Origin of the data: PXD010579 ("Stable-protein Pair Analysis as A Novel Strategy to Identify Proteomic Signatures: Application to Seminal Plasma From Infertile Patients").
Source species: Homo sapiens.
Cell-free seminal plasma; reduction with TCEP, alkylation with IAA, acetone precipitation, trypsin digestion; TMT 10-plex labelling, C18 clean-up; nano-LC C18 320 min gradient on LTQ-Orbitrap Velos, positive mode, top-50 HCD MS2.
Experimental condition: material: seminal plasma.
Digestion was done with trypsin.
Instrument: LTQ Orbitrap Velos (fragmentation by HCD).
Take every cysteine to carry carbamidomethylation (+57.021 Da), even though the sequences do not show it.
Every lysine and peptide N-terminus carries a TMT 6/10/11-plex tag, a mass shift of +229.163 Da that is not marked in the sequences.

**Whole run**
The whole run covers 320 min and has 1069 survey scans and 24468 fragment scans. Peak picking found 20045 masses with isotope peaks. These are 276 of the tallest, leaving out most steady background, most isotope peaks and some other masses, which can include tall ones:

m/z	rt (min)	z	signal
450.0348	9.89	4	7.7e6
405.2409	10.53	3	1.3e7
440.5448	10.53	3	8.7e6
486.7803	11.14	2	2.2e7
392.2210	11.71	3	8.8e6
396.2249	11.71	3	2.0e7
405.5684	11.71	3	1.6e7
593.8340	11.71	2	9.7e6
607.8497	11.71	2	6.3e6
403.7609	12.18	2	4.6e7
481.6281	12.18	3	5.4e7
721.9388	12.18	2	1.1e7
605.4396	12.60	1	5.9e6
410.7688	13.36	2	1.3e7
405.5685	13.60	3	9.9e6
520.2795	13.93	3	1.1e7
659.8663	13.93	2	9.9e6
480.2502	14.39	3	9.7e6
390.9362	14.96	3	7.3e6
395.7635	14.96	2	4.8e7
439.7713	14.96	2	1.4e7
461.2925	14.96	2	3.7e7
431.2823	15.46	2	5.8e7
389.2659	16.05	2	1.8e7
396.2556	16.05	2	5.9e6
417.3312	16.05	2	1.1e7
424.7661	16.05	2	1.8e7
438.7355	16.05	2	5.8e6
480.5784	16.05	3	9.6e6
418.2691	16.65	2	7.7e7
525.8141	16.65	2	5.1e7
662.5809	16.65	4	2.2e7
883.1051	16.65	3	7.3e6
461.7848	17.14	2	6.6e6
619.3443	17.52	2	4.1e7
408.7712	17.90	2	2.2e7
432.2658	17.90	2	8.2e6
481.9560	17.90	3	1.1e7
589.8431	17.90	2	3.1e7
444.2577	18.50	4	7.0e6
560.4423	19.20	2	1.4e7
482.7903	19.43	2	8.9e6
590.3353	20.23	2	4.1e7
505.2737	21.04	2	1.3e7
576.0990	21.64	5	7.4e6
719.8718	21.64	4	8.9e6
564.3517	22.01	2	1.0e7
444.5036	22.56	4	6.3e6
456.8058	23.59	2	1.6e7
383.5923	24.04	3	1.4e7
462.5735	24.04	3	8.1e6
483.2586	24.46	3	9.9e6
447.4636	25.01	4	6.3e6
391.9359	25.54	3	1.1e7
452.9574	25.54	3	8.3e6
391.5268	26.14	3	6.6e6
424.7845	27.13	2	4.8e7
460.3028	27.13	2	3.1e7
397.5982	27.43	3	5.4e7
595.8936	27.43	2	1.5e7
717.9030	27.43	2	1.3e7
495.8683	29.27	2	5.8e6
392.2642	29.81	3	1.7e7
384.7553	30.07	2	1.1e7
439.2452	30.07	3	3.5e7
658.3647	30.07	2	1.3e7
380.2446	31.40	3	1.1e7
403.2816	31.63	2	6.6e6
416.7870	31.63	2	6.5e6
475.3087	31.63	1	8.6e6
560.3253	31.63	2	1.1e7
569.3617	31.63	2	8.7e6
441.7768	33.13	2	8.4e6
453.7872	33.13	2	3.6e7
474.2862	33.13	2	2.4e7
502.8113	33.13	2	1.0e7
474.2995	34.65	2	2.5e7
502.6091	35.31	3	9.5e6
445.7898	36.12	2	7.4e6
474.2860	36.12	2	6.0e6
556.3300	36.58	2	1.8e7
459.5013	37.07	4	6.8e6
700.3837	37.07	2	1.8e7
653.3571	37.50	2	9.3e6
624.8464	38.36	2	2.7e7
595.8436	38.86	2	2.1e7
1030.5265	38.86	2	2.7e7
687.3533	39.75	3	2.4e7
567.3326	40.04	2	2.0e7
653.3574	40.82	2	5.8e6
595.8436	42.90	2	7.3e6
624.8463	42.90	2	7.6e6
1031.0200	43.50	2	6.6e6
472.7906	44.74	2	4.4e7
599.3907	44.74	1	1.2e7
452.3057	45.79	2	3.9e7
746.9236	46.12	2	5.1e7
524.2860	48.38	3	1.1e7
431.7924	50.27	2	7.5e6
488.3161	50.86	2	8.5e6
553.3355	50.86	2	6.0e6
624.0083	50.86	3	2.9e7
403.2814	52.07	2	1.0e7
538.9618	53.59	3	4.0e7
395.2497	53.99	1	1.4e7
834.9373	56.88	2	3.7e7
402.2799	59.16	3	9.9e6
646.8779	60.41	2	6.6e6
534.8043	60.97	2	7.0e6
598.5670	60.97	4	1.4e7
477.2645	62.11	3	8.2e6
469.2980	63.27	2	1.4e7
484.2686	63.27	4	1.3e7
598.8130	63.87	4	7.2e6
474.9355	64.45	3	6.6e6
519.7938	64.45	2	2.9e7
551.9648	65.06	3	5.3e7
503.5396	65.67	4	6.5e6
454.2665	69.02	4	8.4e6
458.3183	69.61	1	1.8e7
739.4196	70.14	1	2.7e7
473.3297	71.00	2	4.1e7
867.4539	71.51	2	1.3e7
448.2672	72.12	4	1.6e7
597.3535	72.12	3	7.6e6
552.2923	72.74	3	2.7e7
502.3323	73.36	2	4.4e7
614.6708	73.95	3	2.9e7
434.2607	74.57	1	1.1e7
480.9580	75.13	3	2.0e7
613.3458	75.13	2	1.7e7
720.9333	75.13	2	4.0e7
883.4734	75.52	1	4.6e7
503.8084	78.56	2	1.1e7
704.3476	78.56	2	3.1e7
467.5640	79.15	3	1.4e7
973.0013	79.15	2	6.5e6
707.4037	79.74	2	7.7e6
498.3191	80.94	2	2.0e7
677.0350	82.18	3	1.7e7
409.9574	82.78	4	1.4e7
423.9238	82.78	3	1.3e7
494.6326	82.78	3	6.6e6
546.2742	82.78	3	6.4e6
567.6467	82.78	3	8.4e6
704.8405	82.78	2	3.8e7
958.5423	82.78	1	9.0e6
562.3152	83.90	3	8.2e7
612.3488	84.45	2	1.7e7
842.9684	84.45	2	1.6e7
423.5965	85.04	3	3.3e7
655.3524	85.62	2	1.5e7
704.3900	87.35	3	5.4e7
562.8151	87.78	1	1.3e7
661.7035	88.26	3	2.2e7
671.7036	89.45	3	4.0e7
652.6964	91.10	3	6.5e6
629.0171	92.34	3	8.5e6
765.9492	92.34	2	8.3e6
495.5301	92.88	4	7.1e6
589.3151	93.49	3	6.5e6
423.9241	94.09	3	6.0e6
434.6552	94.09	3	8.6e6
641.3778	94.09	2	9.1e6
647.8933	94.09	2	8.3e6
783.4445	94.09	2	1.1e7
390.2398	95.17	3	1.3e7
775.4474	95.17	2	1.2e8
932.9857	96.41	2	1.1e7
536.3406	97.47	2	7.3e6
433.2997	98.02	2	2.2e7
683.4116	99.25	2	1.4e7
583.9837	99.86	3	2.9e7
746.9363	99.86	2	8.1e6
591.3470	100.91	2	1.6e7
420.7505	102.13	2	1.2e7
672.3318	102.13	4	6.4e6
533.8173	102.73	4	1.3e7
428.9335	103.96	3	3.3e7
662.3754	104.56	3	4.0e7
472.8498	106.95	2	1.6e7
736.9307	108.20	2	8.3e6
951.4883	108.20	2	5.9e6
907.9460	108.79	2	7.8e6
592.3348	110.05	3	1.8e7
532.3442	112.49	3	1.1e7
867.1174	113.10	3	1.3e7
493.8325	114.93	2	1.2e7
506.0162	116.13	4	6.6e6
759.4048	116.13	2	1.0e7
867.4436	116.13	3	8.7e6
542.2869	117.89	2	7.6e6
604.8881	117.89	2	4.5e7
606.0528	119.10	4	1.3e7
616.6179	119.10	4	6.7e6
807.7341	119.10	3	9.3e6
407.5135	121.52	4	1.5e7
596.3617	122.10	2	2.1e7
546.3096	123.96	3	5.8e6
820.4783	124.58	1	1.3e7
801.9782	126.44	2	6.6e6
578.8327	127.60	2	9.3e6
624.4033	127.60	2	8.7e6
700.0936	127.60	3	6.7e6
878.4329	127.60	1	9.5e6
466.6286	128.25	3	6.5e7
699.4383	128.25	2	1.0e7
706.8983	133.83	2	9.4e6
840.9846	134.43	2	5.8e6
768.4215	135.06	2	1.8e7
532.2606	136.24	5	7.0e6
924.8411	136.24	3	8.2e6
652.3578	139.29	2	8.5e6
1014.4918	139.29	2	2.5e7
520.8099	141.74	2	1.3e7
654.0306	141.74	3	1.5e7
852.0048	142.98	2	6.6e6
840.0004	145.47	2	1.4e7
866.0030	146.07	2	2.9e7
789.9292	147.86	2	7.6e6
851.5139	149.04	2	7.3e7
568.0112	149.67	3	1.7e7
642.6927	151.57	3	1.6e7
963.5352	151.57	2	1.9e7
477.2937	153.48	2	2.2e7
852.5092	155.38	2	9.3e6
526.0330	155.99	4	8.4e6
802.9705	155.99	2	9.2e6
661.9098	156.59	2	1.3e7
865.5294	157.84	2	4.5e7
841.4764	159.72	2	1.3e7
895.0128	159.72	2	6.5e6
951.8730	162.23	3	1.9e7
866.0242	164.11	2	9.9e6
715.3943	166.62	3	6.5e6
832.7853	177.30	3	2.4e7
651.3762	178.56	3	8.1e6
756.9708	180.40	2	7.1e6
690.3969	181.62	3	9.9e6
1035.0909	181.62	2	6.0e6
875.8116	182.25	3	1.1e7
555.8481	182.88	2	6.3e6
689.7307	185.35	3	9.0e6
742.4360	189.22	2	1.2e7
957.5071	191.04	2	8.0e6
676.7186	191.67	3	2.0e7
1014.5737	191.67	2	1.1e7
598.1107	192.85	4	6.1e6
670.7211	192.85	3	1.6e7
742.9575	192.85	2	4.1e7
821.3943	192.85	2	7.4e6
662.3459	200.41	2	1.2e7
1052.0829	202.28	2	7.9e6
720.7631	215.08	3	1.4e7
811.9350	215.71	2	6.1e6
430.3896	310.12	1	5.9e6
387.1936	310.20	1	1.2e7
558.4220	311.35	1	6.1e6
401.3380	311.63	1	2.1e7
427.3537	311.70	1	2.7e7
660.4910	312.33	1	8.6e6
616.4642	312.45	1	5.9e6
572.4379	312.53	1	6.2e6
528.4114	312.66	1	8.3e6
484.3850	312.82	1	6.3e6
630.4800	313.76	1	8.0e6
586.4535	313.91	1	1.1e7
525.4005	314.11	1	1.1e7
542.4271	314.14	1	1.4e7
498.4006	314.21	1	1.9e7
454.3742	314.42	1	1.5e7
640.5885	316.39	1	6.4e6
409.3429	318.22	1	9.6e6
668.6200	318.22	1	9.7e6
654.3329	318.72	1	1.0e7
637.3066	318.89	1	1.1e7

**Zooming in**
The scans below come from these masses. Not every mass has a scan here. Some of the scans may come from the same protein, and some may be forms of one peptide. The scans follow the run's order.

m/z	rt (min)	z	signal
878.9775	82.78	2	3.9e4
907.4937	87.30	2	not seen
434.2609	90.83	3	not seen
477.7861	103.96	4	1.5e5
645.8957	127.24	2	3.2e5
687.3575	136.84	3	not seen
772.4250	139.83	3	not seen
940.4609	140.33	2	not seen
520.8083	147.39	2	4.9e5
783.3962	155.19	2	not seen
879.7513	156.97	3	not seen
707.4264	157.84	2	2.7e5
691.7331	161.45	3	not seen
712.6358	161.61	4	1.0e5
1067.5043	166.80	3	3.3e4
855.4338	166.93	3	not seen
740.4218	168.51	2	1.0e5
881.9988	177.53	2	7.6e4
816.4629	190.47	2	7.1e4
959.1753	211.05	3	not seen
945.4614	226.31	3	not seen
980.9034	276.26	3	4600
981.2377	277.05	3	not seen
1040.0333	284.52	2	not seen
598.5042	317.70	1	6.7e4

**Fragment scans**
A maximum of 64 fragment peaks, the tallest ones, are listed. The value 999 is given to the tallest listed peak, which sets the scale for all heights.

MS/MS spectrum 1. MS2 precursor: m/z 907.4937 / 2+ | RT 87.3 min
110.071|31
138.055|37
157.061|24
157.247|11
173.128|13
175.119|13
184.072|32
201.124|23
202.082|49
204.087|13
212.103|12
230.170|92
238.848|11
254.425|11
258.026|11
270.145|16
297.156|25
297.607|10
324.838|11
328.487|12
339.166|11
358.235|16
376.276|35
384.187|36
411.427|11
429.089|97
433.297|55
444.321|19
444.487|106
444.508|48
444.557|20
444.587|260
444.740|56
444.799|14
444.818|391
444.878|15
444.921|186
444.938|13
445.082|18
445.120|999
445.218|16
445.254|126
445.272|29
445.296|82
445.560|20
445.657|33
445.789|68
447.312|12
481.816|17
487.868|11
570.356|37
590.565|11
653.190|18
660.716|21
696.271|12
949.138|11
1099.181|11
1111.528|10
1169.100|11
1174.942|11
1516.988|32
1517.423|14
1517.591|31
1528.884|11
Top hit: unidentified

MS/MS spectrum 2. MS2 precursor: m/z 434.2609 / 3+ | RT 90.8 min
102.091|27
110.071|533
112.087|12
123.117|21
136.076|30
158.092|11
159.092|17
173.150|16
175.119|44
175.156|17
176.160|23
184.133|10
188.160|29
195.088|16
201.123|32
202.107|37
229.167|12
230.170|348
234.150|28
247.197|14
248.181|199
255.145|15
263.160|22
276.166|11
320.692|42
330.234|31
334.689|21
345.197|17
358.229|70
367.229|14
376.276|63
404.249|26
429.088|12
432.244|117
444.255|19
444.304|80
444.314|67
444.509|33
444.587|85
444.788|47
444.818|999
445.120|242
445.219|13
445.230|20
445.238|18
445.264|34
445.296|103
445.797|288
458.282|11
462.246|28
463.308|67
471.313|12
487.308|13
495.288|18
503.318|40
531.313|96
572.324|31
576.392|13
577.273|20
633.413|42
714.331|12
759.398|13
Top hit: QHTELSK - 60%
Matched peaks:
110.071,imm. H
230.170,tag ion
330.234,a1
358.229,b1
376.276,y1
445.296,y2-18
463.308,y2
495.288,b2
576.392,y3

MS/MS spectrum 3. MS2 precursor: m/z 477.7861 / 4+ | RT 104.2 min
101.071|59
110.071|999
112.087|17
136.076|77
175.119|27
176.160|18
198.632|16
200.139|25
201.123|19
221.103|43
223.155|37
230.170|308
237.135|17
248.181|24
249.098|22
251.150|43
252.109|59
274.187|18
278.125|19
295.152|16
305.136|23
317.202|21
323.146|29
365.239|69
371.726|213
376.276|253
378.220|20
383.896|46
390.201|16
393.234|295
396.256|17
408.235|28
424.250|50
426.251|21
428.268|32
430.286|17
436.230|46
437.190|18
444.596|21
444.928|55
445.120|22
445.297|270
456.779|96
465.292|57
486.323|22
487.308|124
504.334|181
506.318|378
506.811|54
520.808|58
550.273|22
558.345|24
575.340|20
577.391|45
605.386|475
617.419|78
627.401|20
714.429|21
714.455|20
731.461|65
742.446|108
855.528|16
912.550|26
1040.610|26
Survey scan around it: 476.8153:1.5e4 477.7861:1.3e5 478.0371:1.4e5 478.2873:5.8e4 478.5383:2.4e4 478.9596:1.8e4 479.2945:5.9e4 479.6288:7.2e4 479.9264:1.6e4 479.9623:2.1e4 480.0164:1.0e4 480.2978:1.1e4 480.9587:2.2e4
Top hit: YIVHLGQHNLQK - 99%
Matched peaks:
101.071,imm. Q
110.071,imm. H
136.076,imm. Y
223.155,int. HL-28
230.170,tag ion
237.135,int. VH
251.150,int. HL
252.109,int. HN
323.146,int. GQH
365.239,a1
371.726,b4(2+)
376.276,y1
393.234,b1
426.251,y5-17(2+)
428.268,b5(2+)
436.230,int. HLGQ
437.190,int. GQHN
456.779,b6(2+)
486.323,y2-18
487.308,y2-17
504.334,y2
506.318,b2
520.808,b7(2+)
577.391,a3
605.386,b3
617.419,y3
714.429,y4-17
714.455,a4
731.461,y4
742.446,b4
855.528,b5
912.550,b6
1040.610,b7

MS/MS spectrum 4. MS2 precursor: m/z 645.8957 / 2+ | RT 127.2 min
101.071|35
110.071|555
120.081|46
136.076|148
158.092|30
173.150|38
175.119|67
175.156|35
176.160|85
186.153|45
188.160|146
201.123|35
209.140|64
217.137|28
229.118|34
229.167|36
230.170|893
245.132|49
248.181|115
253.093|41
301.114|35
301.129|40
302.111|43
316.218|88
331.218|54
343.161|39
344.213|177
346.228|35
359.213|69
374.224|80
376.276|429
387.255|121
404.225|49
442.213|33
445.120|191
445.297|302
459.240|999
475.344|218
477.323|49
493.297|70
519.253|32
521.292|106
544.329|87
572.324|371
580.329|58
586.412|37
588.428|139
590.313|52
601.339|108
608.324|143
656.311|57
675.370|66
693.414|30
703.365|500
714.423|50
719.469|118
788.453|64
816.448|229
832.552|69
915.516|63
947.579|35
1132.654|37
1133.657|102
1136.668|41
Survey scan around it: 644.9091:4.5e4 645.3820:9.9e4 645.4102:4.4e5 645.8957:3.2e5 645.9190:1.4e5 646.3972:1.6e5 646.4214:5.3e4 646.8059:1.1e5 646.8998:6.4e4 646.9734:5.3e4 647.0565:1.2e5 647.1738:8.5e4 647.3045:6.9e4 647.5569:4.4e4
Top hit: NDIMLVK - 99%
Matched peaks:
201.123,int. DI-28
217.137,int. IM-28
229.118,int. DI
230.170,tag ion
245.132,int. IM
316.218,a1
344.213,b1
376.276,y1
442.213,b2-17
459.240,b2
475.344,y2
544.329,a3
572.324,b3
588.428,y3
675.370,a4
703.365,b4
719.469,y4
788.453,a5
816.448,b5
832.552,y5
915.516,b6
947.579,y6

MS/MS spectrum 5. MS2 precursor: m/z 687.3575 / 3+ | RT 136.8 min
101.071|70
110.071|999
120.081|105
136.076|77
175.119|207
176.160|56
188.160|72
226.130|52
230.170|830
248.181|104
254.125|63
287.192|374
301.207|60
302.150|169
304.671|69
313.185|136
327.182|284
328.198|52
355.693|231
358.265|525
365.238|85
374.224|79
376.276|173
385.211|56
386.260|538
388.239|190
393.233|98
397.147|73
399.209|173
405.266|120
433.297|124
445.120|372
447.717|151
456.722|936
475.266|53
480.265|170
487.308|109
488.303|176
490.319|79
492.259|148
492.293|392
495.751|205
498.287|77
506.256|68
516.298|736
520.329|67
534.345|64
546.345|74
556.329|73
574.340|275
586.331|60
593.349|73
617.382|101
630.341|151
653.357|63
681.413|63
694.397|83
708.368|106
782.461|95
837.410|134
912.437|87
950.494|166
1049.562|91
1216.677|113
Top hit: ASQHGSDVVIETDFGLR - 99%
Matched peaks:
101.071,imm. Q
110.071,imm. H
120.081,imm. F
175.119,y1
230.170,tag ion
301.207,b1
327.182,b4(2+)
328.198,y3-17
355.693,b5(2+)
388.239,b2
397.147,int. HGSD
399.209,b6(2+)
447.717,b7-18(2+)
456.722,b7(2+)
475.266,y4-17
488.303,a3
492.293,y4
498.287,b3-18
506.256,b8(2+)
516.298,b3
653.357,b4
708.368,y6
837.410,y7
912.437,b7
950.494,y8
1049.562,y9

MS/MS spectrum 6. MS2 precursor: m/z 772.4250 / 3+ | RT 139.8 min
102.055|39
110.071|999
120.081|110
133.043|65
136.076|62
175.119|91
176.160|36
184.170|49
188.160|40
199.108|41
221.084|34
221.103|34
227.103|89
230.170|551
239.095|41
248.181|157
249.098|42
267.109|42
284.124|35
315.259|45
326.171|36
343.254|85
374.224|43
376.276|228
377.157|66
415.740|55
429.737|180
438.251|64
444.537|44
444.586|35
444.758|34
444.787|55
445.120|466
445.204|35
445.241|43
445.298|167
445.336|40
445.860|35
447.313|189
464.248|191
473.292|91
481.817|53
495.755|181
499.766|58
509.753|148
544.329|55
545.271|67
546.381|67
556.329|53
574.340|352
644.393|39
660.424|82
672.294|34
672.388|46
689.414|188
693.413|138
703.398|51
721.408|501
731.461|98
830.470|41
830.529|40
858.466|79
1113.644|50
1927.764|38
Top hit: GSVTFHCALGPEVANVAK - 99%
Matched peaks:
102.055,imm. E
110.071,imm. H
120.081,imm. F
133.043,imm. C(cam)
199.108,int. PE-28
227.103,int. PE
230.170,tag ion
284.124,int. GPE
326.171,int. PEV
374.224,b2
376.276,y1
429.737,b6(2+)
445.298,a3
447.313,y2
473.292,b3
509.753,b7(2+)
545.271,b8(2+)
546.381,y3
556.329,b4-18
574.340,b4
660.424,y4
693.413,a5
703.398,b5-18
721.408,b5
731.461,y5
830.470,a6
830.529,y6
858.466,b6
1113.644,y9

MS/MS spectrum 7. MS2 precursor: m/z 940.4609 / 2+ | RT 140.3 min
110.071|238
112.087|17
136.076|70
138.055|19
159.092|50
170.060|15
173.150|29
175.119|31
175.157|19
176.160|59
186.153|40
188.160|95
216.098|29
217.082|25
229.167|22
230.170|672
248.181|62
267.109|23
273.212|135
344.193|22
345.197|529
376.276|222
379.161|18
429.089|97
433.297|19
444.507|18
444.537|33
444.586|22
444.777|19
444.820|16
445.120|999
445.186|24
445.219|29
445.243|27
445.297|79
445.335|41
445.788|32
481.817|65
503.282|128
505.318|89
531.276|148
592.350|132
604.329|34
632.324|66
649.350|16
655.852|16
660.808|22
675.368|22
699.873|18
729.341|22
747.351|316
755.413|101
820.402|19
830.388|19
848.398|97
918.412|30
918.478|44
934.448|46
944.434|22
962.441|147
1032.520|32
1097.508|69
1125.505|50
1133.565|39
Top hit: DWTDTNYYSEK - 99%
Matched peaks:
136.076,imm. Y
159.092,imm. W
216.098,int. TN
217.082,int. TD
230.170,tag ion
345.197,b1
376.276,y1
379.161,int. TNY
503.282,a2
505.318,y2
531.276,b2
592.350,y3
604.329,a3
632.324,b3
729.341,b4-18
747.351,b4
755.413,y4
820.402,a5
830.388,b5-18
848.398,b5
918.478,y5
934.448,a6
944.434,b6-18
962.441,b6
1032.520,y6
1097.508,a7
1125.505,b7
1133.565,y7

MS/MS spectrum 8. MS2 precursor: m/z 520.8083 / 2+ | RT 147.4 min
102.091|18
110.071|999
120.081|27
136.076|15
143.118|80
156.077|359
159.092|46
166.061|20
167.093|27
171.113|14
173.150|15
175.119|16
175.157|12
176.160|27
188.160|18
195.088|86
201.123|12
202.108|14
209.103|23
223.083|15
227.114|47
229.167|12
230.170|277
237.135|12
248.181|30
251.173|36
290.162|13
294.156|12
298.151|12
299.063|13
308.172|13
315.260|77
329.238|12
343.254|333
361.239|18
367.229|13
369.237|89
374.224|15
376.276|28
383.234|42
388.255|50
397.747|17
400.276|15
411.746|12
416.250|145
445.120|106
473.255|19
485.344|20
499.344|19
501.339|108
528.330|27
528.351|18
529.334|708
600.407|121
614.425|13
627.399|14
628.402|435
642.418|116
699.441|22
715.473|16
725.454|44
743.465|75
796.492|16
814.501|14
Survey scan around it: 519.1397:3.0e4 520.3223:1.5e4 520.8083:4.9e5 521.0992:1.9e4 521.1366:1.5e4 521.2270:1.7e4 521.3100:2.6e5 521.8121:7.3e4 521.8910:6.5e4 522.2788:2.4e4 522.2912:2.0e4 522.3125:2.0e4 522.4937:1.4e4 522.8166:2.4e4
Top hit: WLLTAAH - 95%
Matched peaks:
110.071,imm. H
156.077,y1
159.092,imm. W
209.103,y2-18
227.114,y2
230.170,tag ion
298.151,y3
388.255,a1
416.250,b1
501.339,a2
529.334,b2
614.425,a3
642.418,b3
715.473,a4
725.454,b4-18
743.465,b4
796.492,b5-18
814.501,b5

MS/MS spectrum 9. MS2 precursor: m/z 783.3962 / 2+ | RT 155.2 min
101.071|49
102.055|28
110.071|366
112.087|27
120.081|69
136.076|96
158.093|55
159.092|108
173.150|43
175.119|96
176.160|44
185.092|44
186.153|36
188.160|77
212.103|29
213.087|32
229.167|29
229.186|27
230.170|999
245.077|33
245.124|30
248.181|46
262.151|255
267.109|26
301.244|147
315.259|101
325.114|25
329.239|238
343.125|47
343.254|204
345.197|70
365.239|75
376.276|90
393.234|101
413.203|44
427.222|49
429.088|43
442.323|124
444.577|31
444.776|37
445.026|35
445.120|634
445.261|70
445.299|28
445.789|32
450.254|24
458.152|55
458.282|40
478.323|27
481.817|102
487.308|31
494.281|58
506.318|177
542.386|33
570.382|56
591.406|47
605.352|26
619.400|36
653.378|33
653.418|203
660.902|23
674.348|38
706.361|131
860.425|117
Top hit: YTPDWPSLDSR - 99%
Matched peaks:
112.087,imm. R-17
136.076,imm. Y
158.093,y1-17
159.092,imm. W
175.119,y1
230.170,tag ion
245.124,y2-17
262.151,y2
365.239,a1
393.234,b1
494.281,b2
674.348,y6
706.361,b4
860.425,y7

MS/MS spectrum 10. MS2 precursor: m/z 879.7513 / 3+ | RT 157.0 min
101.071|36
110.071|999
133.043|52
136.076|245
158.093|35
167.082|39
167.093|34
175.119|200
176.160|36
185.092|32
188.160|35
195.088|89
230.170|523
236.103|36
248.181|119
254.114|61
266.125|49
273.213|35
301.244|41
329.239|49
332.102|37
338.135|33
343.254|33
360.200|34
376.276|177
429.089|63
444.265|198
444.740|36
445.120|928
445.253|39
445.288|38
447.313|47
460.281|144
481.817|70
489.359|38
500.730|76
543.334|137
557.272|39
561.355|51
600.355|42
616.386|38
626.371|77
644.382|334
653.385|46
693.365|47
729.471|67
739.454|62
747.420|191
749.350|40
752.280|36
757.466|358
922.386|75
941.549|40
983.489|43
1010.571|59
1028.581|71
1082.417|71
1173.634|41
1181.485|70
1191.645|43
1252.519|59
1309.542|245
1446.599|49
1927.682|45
Top hit: VDVTLPSSYHGAVCGLCGNMDR - 99%
Matched peaks:
110.071,imm. H
133.043,imm. C(cam)
136.076,imm. Y
158.093,y1-17
167.082,int. PS-18
167.093,int. HG-28
175.119,y1
185.092,int. PS
195.088,int. HG
230.170,tag ion
266.125,int. HGA
301.244,a1
329.239,b1
332.102,int. CGN
338.135,int. SSY
444.265,b2
543.334,b3
616.386,a4
626.371,b4-18
644.382,b4
693.365,b11(2+)
729.471,a5
739.454,b5-18
752.280,y6
757.466,b5
922.386,y8
941.549,b7
1010.571,b8-18
1028.581,b8
1082.417,y9
1173.634,b9-18
1181.485,y10
1191.645,b9
1252.519,y11
1309.542,y12
1446.599,y13

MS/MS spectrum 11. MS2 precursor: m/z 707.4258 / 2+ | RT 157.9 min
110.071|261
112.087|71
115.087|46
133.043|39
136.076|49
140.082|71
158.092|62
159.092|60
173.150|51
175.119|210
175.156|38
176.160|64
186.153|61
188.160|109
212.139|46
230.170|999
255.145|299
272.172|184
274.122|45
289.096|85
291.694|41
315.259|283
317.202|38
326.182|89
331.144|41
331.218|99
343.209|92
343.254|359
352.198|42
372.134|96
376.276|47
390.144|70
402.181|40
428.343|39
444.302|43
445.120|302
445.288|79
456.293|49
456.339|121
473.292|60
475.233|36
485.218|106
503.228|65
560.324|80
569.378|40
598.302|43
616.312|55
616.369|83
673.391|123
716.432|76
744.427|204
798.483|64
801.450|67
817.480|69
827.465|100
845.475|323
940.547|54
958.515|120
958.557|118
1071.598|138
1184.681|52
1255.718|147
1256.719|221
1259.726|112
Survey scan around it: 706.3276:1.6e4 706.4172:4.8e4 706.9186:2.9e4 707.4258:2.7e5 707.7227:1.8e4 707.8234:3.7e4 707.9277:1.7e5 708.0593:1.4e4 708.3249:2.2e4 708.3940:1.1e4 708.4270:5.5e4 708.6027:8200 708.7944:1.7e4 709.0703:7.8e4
Top hit: LLCGATLIAPR - 99%
Matched peaks:
112.087,imm. R-17
133.043,imm. C(cam)
158.092,y1-17
175.119,y1
230.170,tag ion
255.145,y2-17
272.172,y2
274.122,int. LC
289.096,int. CGA
315.259,a1
326.182,y3-17
331.144,int. LCG
343.209,y3
343.254,b1
390.144,int. CGAT
402.181,int. LCGA
428.343,a2
456.293,y4
456.339,b2
569.378,y5
616.369,b3
673.391,b4
716.432,a5
744.427,b5
798.483,y8
817.480,a6
827.465,b6-18
845.475,b6
940.547,b7-18
958.515,y9
958.557,b7
1071.598,y10

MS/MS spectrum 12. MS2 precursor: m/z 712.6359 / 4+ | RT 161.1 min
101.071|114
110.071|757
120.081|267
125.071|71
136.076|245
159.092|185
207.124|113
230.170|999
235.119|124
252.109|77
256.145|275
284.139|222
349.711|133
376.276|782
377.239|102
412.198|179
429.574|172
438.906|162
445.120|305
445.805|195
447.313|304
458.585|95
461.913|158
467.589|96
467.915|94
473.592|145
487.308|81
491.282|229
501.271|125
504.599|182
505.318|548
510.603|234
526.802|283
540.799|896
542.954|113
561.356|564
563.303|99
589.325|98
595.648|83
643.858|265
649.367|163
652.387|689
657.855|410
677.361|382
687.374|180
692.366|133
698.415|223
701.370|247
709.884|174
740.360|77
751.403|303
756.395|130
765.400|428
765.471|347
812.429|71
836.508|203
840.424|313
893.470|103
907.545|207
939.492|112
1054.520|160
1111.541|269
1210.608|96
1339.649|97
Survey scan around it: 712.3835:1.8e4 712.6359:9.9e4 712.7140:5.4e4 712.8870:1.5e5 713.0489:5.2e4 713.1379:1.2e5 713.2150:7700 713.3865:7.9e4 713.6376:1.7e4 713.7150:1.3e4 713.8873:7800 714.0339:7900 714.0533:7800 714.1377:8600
Top hit: GFECKPHSQPWQAALFEK - 99%
Matched peaks:
101.071,imm. Q
110.071,imm. H
120.081,imm. F
159.092,imm. W
207.124,int. PH-28
230.170,tag ion
235.119,int. PH
256.145,int. PW-28
284.139,int. PW
376.276,y1
412.198,int. QPW
438.906,b7(3+)
467.915,b8(3+)
487.308,y2-18
505.318,y2
510.603,b9(3+)
540.799,b5(2+)
542.954,b10(3+)
563.303,b3
589.325,b6(2+)
652.387,y3
657.855,b7(2+)
692.366,b8-18(2+)
701.370,b8(2+)
756.395,b9-18(2+)
765.400,b9(2+)
765.471,y4
836.508,y5
907.545,y6

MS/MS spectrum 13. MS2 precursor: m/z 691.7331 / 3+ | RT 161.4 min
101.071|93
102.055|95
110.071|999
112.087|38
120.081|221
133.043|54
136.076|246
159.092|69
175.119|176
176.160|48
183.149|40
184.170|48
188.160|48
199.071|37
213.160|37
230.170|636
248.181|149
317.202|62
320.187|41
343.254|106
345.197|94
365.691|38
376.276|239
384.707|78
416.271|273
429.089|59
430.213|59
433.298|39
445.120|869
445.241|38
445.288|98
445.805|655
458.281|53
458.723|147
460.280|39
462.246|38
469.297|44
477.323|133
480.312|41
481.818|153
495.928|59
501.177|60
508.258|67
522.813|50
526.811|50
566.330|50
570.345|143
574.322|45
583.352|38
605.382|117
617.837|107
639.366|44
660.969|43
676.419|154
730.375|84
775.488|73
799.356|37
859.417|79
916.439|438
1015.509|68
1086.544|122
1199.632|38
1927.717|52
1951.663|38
Top hit: SVPGCEGVALVVAQTK - 99%
Matched peaks:
101.071,imm. Q
102.055,imm. E
133.043,imm. C(cam)
230.170,tag ion
317.202,b1
376.276,y1
416.271,b2
477.323,y2
501.177,int. PGCEG
570.345,b4
605.382,y3
676.419,y4
730.375,b5
775.488,y5
859.417,b6
916.439,b7
1015.509,b8
1086.544,b9
1199.632,b10

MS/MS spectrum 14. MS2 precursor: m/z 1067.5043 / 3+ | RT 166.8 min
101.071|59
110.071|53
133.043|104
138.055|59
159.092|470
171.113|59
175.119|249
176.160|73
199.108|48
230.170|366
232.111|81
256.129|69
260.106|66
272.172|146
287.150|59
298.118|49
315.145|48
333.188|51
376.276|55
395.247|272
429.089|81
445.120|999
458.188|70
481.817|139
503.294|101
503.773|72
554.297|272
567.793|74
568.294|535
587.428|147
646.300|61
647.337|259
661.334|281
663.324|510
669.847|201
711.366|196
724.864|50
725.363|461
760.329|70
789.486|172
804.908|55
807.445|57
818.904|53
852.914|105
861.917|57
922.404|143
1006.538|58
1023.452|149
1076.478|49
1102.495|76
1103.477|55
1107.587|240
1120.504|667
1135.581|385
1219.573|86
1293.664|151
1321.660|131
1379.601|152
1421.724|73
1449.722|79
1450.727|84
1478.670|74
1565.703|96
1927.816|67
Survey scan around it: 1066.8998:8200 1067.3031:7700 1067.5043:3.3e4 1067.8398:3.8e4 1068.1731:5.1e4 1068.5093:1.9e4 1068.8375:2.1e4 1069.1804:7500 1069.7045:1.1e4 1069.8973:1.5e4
Top hit: KSDCGEWQWSVCVPTSGDCGLGTR - 99%
Matched peaks:
101.071,imm. Q
133.043,imm. C(cam)
159.092,imm. W
171.113,int. GL
175.119,y1
199.108,int. PT
230.170,tag ion
232.111,int. VC-28
260.106,int. VC
287.150,int. WQ-28
315.145,int. WQ
333.188,y3
395.247,b3(2+)
458.188,int. PTSGD
503.294,y5
503.773,b5(2+)
568.294,b6(2+)
587.428,b1
646.300,y6-17
661.334,b7(2+)
663.324,y6
725.363,b8(2+)
789.486,b3
852.914,b10-18(2+)
861.917,b10(2+)
922.404,y9
1006.538,b5
1023.452,y10
1102.495,y11-18
1103.477,y11-17
1107.587,a6
1120.504,y11
1135.581,b6
1219.573,y12
1293.664,a7
1321.660,b7
1379.601,y13
1421.724,a8
1449.722,b8
1450.727,b8 iso1
1478.670,y14
1565.703,y15

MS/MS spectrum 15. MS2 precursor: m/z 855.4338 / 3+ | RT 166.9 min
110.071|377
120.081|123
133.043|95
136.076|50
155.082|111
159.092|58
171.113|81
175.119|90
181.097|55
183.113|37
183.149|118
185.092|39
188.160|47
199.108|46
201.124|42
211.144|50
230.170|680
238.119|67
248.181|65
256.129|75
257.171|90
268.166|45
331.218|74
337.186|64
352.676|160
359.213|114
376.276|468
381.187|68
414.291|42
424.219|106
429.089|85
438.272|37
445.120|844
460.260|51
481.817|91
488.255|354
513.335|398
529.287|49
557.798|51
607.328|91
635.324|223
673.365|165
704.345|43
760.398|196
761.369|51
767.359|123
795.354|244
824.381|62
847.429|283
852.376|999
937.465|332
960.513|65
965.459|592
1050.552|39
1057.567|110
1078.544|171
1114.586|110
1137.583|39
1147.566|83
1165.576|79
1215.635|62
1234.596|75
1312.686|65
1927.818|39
Top hit: EEFCGLLSSPTGPLSSCHK - 99%
Matched peaks:
110.071,imm. H
120.081,imm. F
133.043,imm. C(cam)
155.082,int. GP
171.113,int. GL
181.097,int. PT-18
183.113,int. LS-18
183.149,int. PL-28
185.092,int. SP
199.108,int. PT
201.124,int. LS
211.144,int. PL
230.170,tag ion
238.119,int. PTG-18
256.129,int. PTG
257.171,y2(2+)
268.166,int. GPL
331.218,a1
337.186,y3(2+)
359.213,b1
376.276,y1
424.219,y5(2+)
460.260,a2
488.255,b2
513.335,y2
529.287,y7(2+)
557.798,y8(2+)
607.328,a3
635.324,b3
673.365,y3
760.398,y4
767.359,a4
795.354,b4
824.381,a5
847.429,y5
852.376,b5
937.465,a6
960.513,y6
965.459,b6
1050.552,a7
1057.567,y7
1078.544,b7
1114.586,y8
1137.583,a8
1147.566,b8-18
1165.576,b8
1215.635,y9
1234.596,b9-18
1312.686,y10

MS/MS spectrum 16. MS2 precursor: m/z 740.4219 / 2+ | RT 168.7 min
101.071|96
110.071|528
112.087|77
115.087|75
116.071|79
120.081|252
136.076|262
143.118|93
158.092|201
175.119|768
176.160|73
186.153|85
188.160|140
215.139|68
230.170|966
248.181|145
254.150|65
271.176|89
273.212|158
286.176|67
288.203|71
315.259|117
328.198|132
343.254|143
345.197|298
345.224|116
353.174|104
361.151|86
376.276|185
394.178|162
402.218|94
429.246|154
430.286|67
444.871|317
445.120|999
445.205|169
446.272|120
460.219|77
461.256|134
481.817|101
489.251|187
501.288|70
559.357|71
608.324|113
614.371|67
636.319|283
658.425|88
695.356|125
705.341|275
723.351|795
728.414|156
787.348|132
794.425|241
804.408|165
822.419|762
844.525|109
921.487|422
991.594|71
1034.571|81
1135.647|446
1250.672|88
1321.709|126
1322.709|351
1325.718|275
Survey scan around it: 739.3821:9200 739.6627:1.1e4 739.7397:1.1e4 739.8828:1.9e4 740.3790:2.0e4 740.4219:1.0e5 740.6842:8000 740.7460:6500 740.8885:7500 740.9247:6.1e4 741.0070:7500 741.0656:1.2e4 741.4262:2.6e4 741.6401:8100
Top hit: DGSFSVVITGLR - 99%
Matched peaks:
112.087,imm. R-17
120.081,imm. F
158.092,y1-17
175.119,y1
215.139,int. IT
230.170,tag ion
271.176,y2-17
286.176,int. SVV
288.203,y2
328.198,y3-17
345.197,b1
345.224,y3
402.218,b2
429.246,y4-17
446.272,y4
461.256,a3
489.251,b3
559.357,y5
608.324,a4
636.319,b4
658.425,y6
695.356,a5
705.341,b5-18
723.351,b5
794.425,a6
804.408,b6-18
822.419,b6
844.525,y8
921.487,b7
991.594,y9
1034.571,b8
1135.647,y11

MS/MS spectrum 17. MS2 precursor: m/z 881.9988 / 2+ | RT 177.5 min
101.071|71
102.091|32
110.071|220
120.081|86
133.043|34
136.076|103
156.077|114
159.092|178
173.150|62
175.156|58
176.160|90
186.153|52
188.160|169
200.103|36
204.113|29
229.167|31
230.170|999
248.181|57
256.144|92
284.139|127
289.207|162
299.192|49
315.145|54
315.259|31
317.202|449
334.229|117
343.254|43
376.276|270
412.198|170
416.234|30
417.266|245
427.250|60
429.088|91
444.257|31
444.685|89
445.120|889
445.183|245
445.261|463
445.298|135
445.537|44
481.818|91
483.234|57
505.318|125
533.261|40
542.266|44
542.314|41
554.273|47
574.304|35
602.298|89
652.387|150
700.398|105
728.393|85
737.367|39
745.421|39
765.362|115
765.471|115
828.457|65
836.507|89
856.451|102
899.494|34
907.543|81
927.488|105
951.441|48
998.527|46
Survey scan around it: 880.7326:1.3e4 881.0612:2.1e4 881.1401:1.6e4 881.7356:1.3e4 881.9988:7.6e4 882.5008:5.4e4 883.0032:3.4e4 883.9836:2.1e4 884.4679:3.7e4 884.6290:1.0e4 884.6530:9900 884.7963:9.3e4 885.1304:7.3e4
Compared with scan 12, this peptide measures about 1084.53 Da lighter. Shared peaks include that scan's y1, y2, y3, y4, y5 and y6.
Top hit: SQPWQAALFEK - 99%
Matched peaks:
101.071,imm. Q
120.081,imm. F
159.092,imm. W
230.170,tag ion
289.207,a1
317.202,b1
376.276,y1
412.198,int. QPW
417.266,a2
427.250,b2-18
445.261,b2
483.234,int. PWQA
505.318,y2
542.314,b3
554.273,int. PWQAA
652.387,y3
700.398,a4
728.393,b4
765.471,y4
828.457,a5
836.507,y5
856.451,b5
899.494,a6
907.543,y6
927.488,b6
998.527,b7

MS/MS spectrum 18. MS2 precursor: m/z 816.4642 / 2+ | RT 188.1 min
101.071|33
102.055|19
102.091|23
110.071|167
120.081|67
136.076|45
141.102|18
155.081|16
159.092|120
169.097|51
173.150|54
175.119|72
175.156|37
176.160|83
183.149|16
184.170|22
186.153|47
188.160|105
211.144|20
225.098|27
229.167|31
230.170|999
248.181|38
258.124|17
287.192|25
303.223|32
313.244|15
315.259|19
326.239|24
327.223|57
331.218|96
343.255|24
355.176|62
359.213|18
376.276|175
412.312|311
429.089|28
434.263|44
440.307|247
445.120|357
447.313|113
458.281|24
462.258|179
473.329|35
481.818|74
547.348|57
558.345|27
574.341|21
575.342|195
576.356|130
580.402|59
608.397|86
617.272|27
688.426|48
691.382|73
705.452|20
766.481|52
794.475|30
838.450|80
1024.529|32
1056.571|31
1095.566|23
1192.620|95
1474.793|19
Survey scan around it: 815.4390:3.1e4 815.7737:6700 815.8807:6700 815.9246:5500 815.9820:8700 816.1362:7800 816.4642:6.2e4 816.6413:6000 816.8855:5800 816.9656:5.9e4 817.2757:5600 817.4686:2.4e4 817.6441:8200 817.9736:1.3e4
Top hit: PLPAWFDEAK - 99%
Matched peaks:
102.055,imm. E
120.081,imm. F
159.092,imm. W
230.170,tag ion
327.223,b1
355.176,int. PAW
376.276,y1
412.312,a2
440.307,b2
447.313,y2
558.345,y3-18
576.356,y3
580.402,a4
608.397,b4
617.272,int. PAWFD
691.382,y4
766.481,a5
794.475,b5
838.450,y5
1024.529,y6
1056.571,b7
1095.566,y7
1192.620,y8

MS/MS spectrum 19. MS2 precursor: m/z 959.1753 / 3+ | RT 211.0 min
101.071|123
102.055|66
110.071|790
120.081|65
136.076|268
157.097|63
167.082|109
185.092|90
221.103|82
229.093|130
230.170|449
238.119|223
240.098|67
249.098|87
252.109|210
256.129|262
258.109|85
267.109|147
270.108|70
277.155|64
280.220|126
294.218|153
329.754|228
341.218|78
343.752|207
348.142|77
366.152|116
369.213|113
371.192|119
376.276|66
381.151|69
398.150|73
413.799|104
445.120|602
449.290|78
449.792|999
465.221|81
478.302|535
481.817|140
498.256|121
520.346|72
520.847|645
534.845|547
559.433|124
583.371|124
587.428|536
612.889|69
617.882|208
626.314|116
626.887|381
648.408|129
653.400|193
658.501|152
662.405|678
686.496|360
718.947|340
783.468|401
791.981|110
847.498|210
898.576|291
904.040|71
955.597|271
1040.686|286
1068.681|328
Top hit: KVPDGLPSALEQLYMEHNNVY - 99%
Matched peaks:
101.071,imm. Q
102.055,imm. E
110.071,imm. H
136.076,imm. Y
157.097,int. PS-28
167.082,int. PS-18
185.092,int. PS
229.093,int. NN
230.170,tag ion
238.119,int. PSA-18
240.098,int. EQ-18
249.098,int. EH-18
252.109,int. HN
256.129,int. PSA
258.109,int. EQ
267.109,int. EH
270.108,int. PDG
277.155,int. LY
294.218,b1(2+)
343.752,b2(2+)
366.152,int. HNN
369.213,int. LPSA
371.192,int. LEQ
381.151,int. EHN
398.150,int. MEH
449.792,b4(2+)
465.221,int. HNNV
478.302,b5(2+)
498.256,int. PSALE
534.845,b6(2+)
559.433,a1
583.371,b7(2+)
587.428,b1
617.882,b8-18(2+)
626.314,int. PSALEQ
626.887,b8(2+)
653.400,b9-18(2+)
658.501,a2
662.405,b9(2+)
686.496,b2
718.947,b10(2+)
783.468,b11(2+)
847.498,b12(2+)
898.576,b4
904.040,b13(2+)
955.597,b5
1040.686,a6
1068.681,b6

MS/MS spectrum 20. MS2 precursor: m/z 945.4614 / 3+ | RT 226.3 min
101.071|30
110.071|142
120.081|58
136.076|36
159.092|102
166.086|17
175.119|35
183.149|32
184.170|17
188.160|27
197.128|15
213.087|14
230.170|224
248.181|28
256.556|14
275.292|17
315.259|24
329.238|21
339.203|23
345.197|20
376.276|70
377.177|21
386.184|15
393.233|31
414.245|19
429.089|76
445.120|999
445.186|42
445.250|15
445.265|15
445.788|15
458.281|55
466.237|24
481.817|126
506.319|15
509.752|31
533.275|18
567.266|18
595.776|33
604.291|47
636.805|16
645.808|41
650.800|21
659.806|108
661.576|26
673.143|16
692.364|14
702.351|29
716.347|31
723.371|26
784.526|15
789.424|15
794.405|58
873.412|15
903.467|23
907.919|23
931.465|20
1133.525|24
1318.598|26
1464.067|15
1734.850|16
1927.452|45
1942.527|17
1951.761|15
Top hit: YLCGAHSDGQLQEGSPIQAWQLF - 99%
Matched peaks:
101.071,imm. Q
110.071,imm. H
120.081,imm. F
136.076,imm. Y
159.092,imm. W
166.086,y1
230.170,tag ion
339.203,int. PIQ
386.184,int. QAW
393.233,b1
466.237,b6(2+)
506.319,b2
509.752,b7(2+)
567.266,b8(2+)
595.776,b9(2+)
650.800,b10-18(2+)
659.806,b10(2+)
716.347,b11(2+)
723.371,b4
794.405,b5
873.412,b14(2+)
903.467,a6
907.919,b15-18(2+)
931.465,b6
1133.525,b8
1318.598,b10

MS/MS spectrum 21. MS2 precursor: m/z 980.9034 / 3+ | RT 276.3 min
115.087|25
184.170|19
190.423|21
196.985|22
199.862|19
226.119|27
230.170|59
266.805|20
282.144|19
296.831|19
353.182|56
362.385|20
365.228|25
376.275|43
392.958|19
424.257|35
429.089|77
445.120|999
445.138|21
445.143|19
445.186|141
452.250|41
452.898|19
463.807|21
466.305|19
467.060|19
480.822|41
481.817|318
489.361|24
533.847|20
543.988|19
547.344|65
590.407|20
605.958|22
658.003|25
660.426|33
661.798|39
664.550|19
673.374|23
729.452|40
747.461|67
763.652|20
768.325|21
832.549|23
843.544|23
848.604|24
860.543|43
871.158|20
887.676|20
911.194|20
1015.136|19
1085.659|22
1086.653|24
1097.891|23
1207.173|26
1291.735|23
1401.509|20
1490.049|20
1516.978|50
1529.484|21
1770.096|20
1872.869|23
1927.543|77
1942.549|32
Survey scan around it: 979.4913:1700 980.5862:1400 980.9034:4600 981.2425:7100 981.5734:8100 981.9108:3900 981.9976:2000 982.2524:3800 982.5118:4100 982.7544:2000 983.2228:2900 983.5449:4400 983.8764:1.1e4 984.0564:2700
Top hit: GLFISLPQLPPSAVPAEFAWTIK - 90%
Matched peaks:
230.170,tag ion
376.275,y1
489.361,y2
547.344,b3
590.407,y3
660.426,b4
729.452,b5-18
747.461,b5
832.549,a6
860.543,b6
1085.659,b8
1086.653,b8 iso1
1291.735,y9

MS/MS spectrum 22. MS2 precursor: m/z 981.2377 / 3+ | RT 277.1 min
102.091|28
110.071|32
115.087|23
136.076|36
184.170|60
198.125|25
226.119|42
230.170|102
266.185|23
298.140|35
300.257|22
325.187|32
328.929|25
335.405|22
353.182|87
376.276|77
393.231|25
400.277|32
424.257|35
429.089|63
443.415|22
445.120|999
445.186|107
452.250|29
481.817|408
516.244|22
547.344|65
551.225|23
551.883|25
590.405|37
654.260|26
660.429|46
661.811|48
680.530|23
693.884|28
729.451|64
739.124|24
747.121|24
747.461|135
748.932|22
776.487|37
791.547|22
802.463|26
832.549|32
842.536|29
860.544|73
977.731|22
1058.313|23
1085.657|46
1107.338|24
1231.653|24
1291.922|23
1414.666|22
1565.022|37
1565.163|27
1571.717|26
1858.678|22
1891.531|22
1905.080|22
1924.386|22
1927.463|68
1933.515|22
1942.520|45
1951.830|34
Top hit: GLFISLPQLPPSAVPAEFAWTIK via the M+1 peak - 90%
Matched peaks:
230.170,tag ion
376.276,y1
400.277,b2
547.344,b3
590.405,y3
660.429,b4
729.451,b5-18
747.461,b5
776.487,y4
832.549,a6
842.536,b6-18
860.544,b6
1085.657,b8

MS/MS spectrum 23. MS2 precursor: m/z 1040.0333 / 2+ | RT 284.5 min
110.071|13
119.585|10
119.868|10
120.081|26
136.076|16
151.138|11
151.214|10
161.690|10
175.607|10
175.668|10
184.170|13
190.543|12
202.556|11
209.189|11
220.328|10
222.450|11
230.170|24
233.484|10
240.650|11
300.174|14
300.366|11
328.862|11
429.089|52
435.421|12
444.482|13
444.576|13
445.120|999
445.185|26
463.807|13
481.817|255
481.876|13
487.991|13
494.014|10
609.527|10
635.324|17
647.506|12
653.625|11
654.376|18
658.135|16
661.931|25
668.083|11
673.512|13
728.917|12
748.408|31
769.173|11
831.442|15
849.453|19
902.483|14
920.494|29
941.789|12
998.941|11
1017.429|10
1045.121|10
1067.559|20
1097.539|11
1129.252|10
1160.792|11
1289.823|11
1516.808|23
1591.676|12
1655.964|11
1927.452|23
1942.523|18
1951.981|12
Top hit: EEFLTAFLQNYQLAY - 65%
Matched peaks:
120.081,imm. F
136.076,imm. Y
230.170,tag ion
635.324,b3
748.408,b4
831.442,b5-18
849.453,b5
902.483,b6-18
920.494,b6
1067.559,b7

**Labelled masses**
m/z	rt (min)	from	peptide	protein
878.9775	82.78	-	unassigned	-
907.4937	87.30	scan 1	unassigned	-
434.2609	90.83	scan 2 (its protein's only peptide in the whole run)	QHTELSK (uncertain)	SPZ1, if the peptide is right (rests on one peptide)
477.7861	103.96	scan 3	YIVHLGQHNLQK	KLK11
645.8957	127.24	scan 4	NDIMLVK	KLK11 (or a close relative)
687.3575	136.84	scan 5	ASQHGSDVVIETDFGLR	FCGBP
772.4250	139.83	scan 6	GSVTFHCALGPEVANVAK	PIGR
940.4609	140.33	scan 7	DWTDTNYYSEK	TSPAN6
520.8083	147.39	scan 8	WLLTAAH	KLK11 (or a close relative)
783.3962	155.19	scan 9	YTPDWPSLDSR	FUCA1
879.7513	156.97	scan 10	VDVTLPSSYHGAVCGLCGNMDR	FCGBP
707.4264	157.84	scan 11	LLCGATLIAPR	KLK11
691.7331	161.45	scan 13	SVPGCEGVALVVAQTK	FCGBP
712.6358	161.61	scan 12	GFECKPHSQPWQAALFEK	KLK11
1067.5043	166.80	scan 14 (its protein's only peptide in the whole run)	KSDCGEWQWSVCVPTSGDCGLGTR	PTN (rests on one peptide)
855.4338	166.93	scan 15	EEFCGLLSSPTGPLSSCHK	FCGBP
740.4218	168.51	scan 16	DGSFSVVITGLR	PIGR
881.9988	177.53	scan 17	SQPWQAALFEK	KLK11
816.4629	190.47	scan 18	PLPAWFDEAK	FUCA1
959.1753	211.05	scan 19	KVPDGLPSALEQLYMEHNNVY	FMOD
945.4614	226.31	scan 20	YLCGAHSDGQLQEGSPIQAWQLF	PIGR
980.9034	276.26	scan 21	GLFISLPQLPPSAVPAEFAWTIK	FUCA1
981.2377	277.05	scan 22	GLFISLPQLPPSAVPAEFAWTIK via the M+1 peak	FUCA1
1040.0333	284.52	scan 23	EEFLTAFLQNYQLAY (uncertain)	FCGBP, if the peptide is right
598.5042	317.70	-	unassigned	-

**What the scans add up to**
- Scans 3, 4, 8, 11, 12 and 17: 6 peptides of Kallikrein-11 (KLK11, Q9UBX7). These scans cover residues 57-74, 77-94, 100-111 and 141-147 of its 282 residues. 2 of the peptides could also come from a close relative.
- Scans 5, 10, 13 and 15: 4 peptides of IgGFc-binding protein (FCGBP, Q9Y6R7). These scans cover residues 350-365, 1349-1365, 1458-1476 and 1799-1820 of its 5405 residues. Scan 23 may belong here too.
- Scans 6, 16 and 20: 3 peptides of Polymeric immunoglobulin receptor (PIGR, P01833). These scans cover residues 251-268, 305-316 and 323-345 of its 764 residues.
- Scans 9, 18, 21 and 22: 3 peptides of Tissue alpha-L-fucosidase (FUCA1, P04066). These scans cover residues 37-57 and 439-461 of its 466 residues.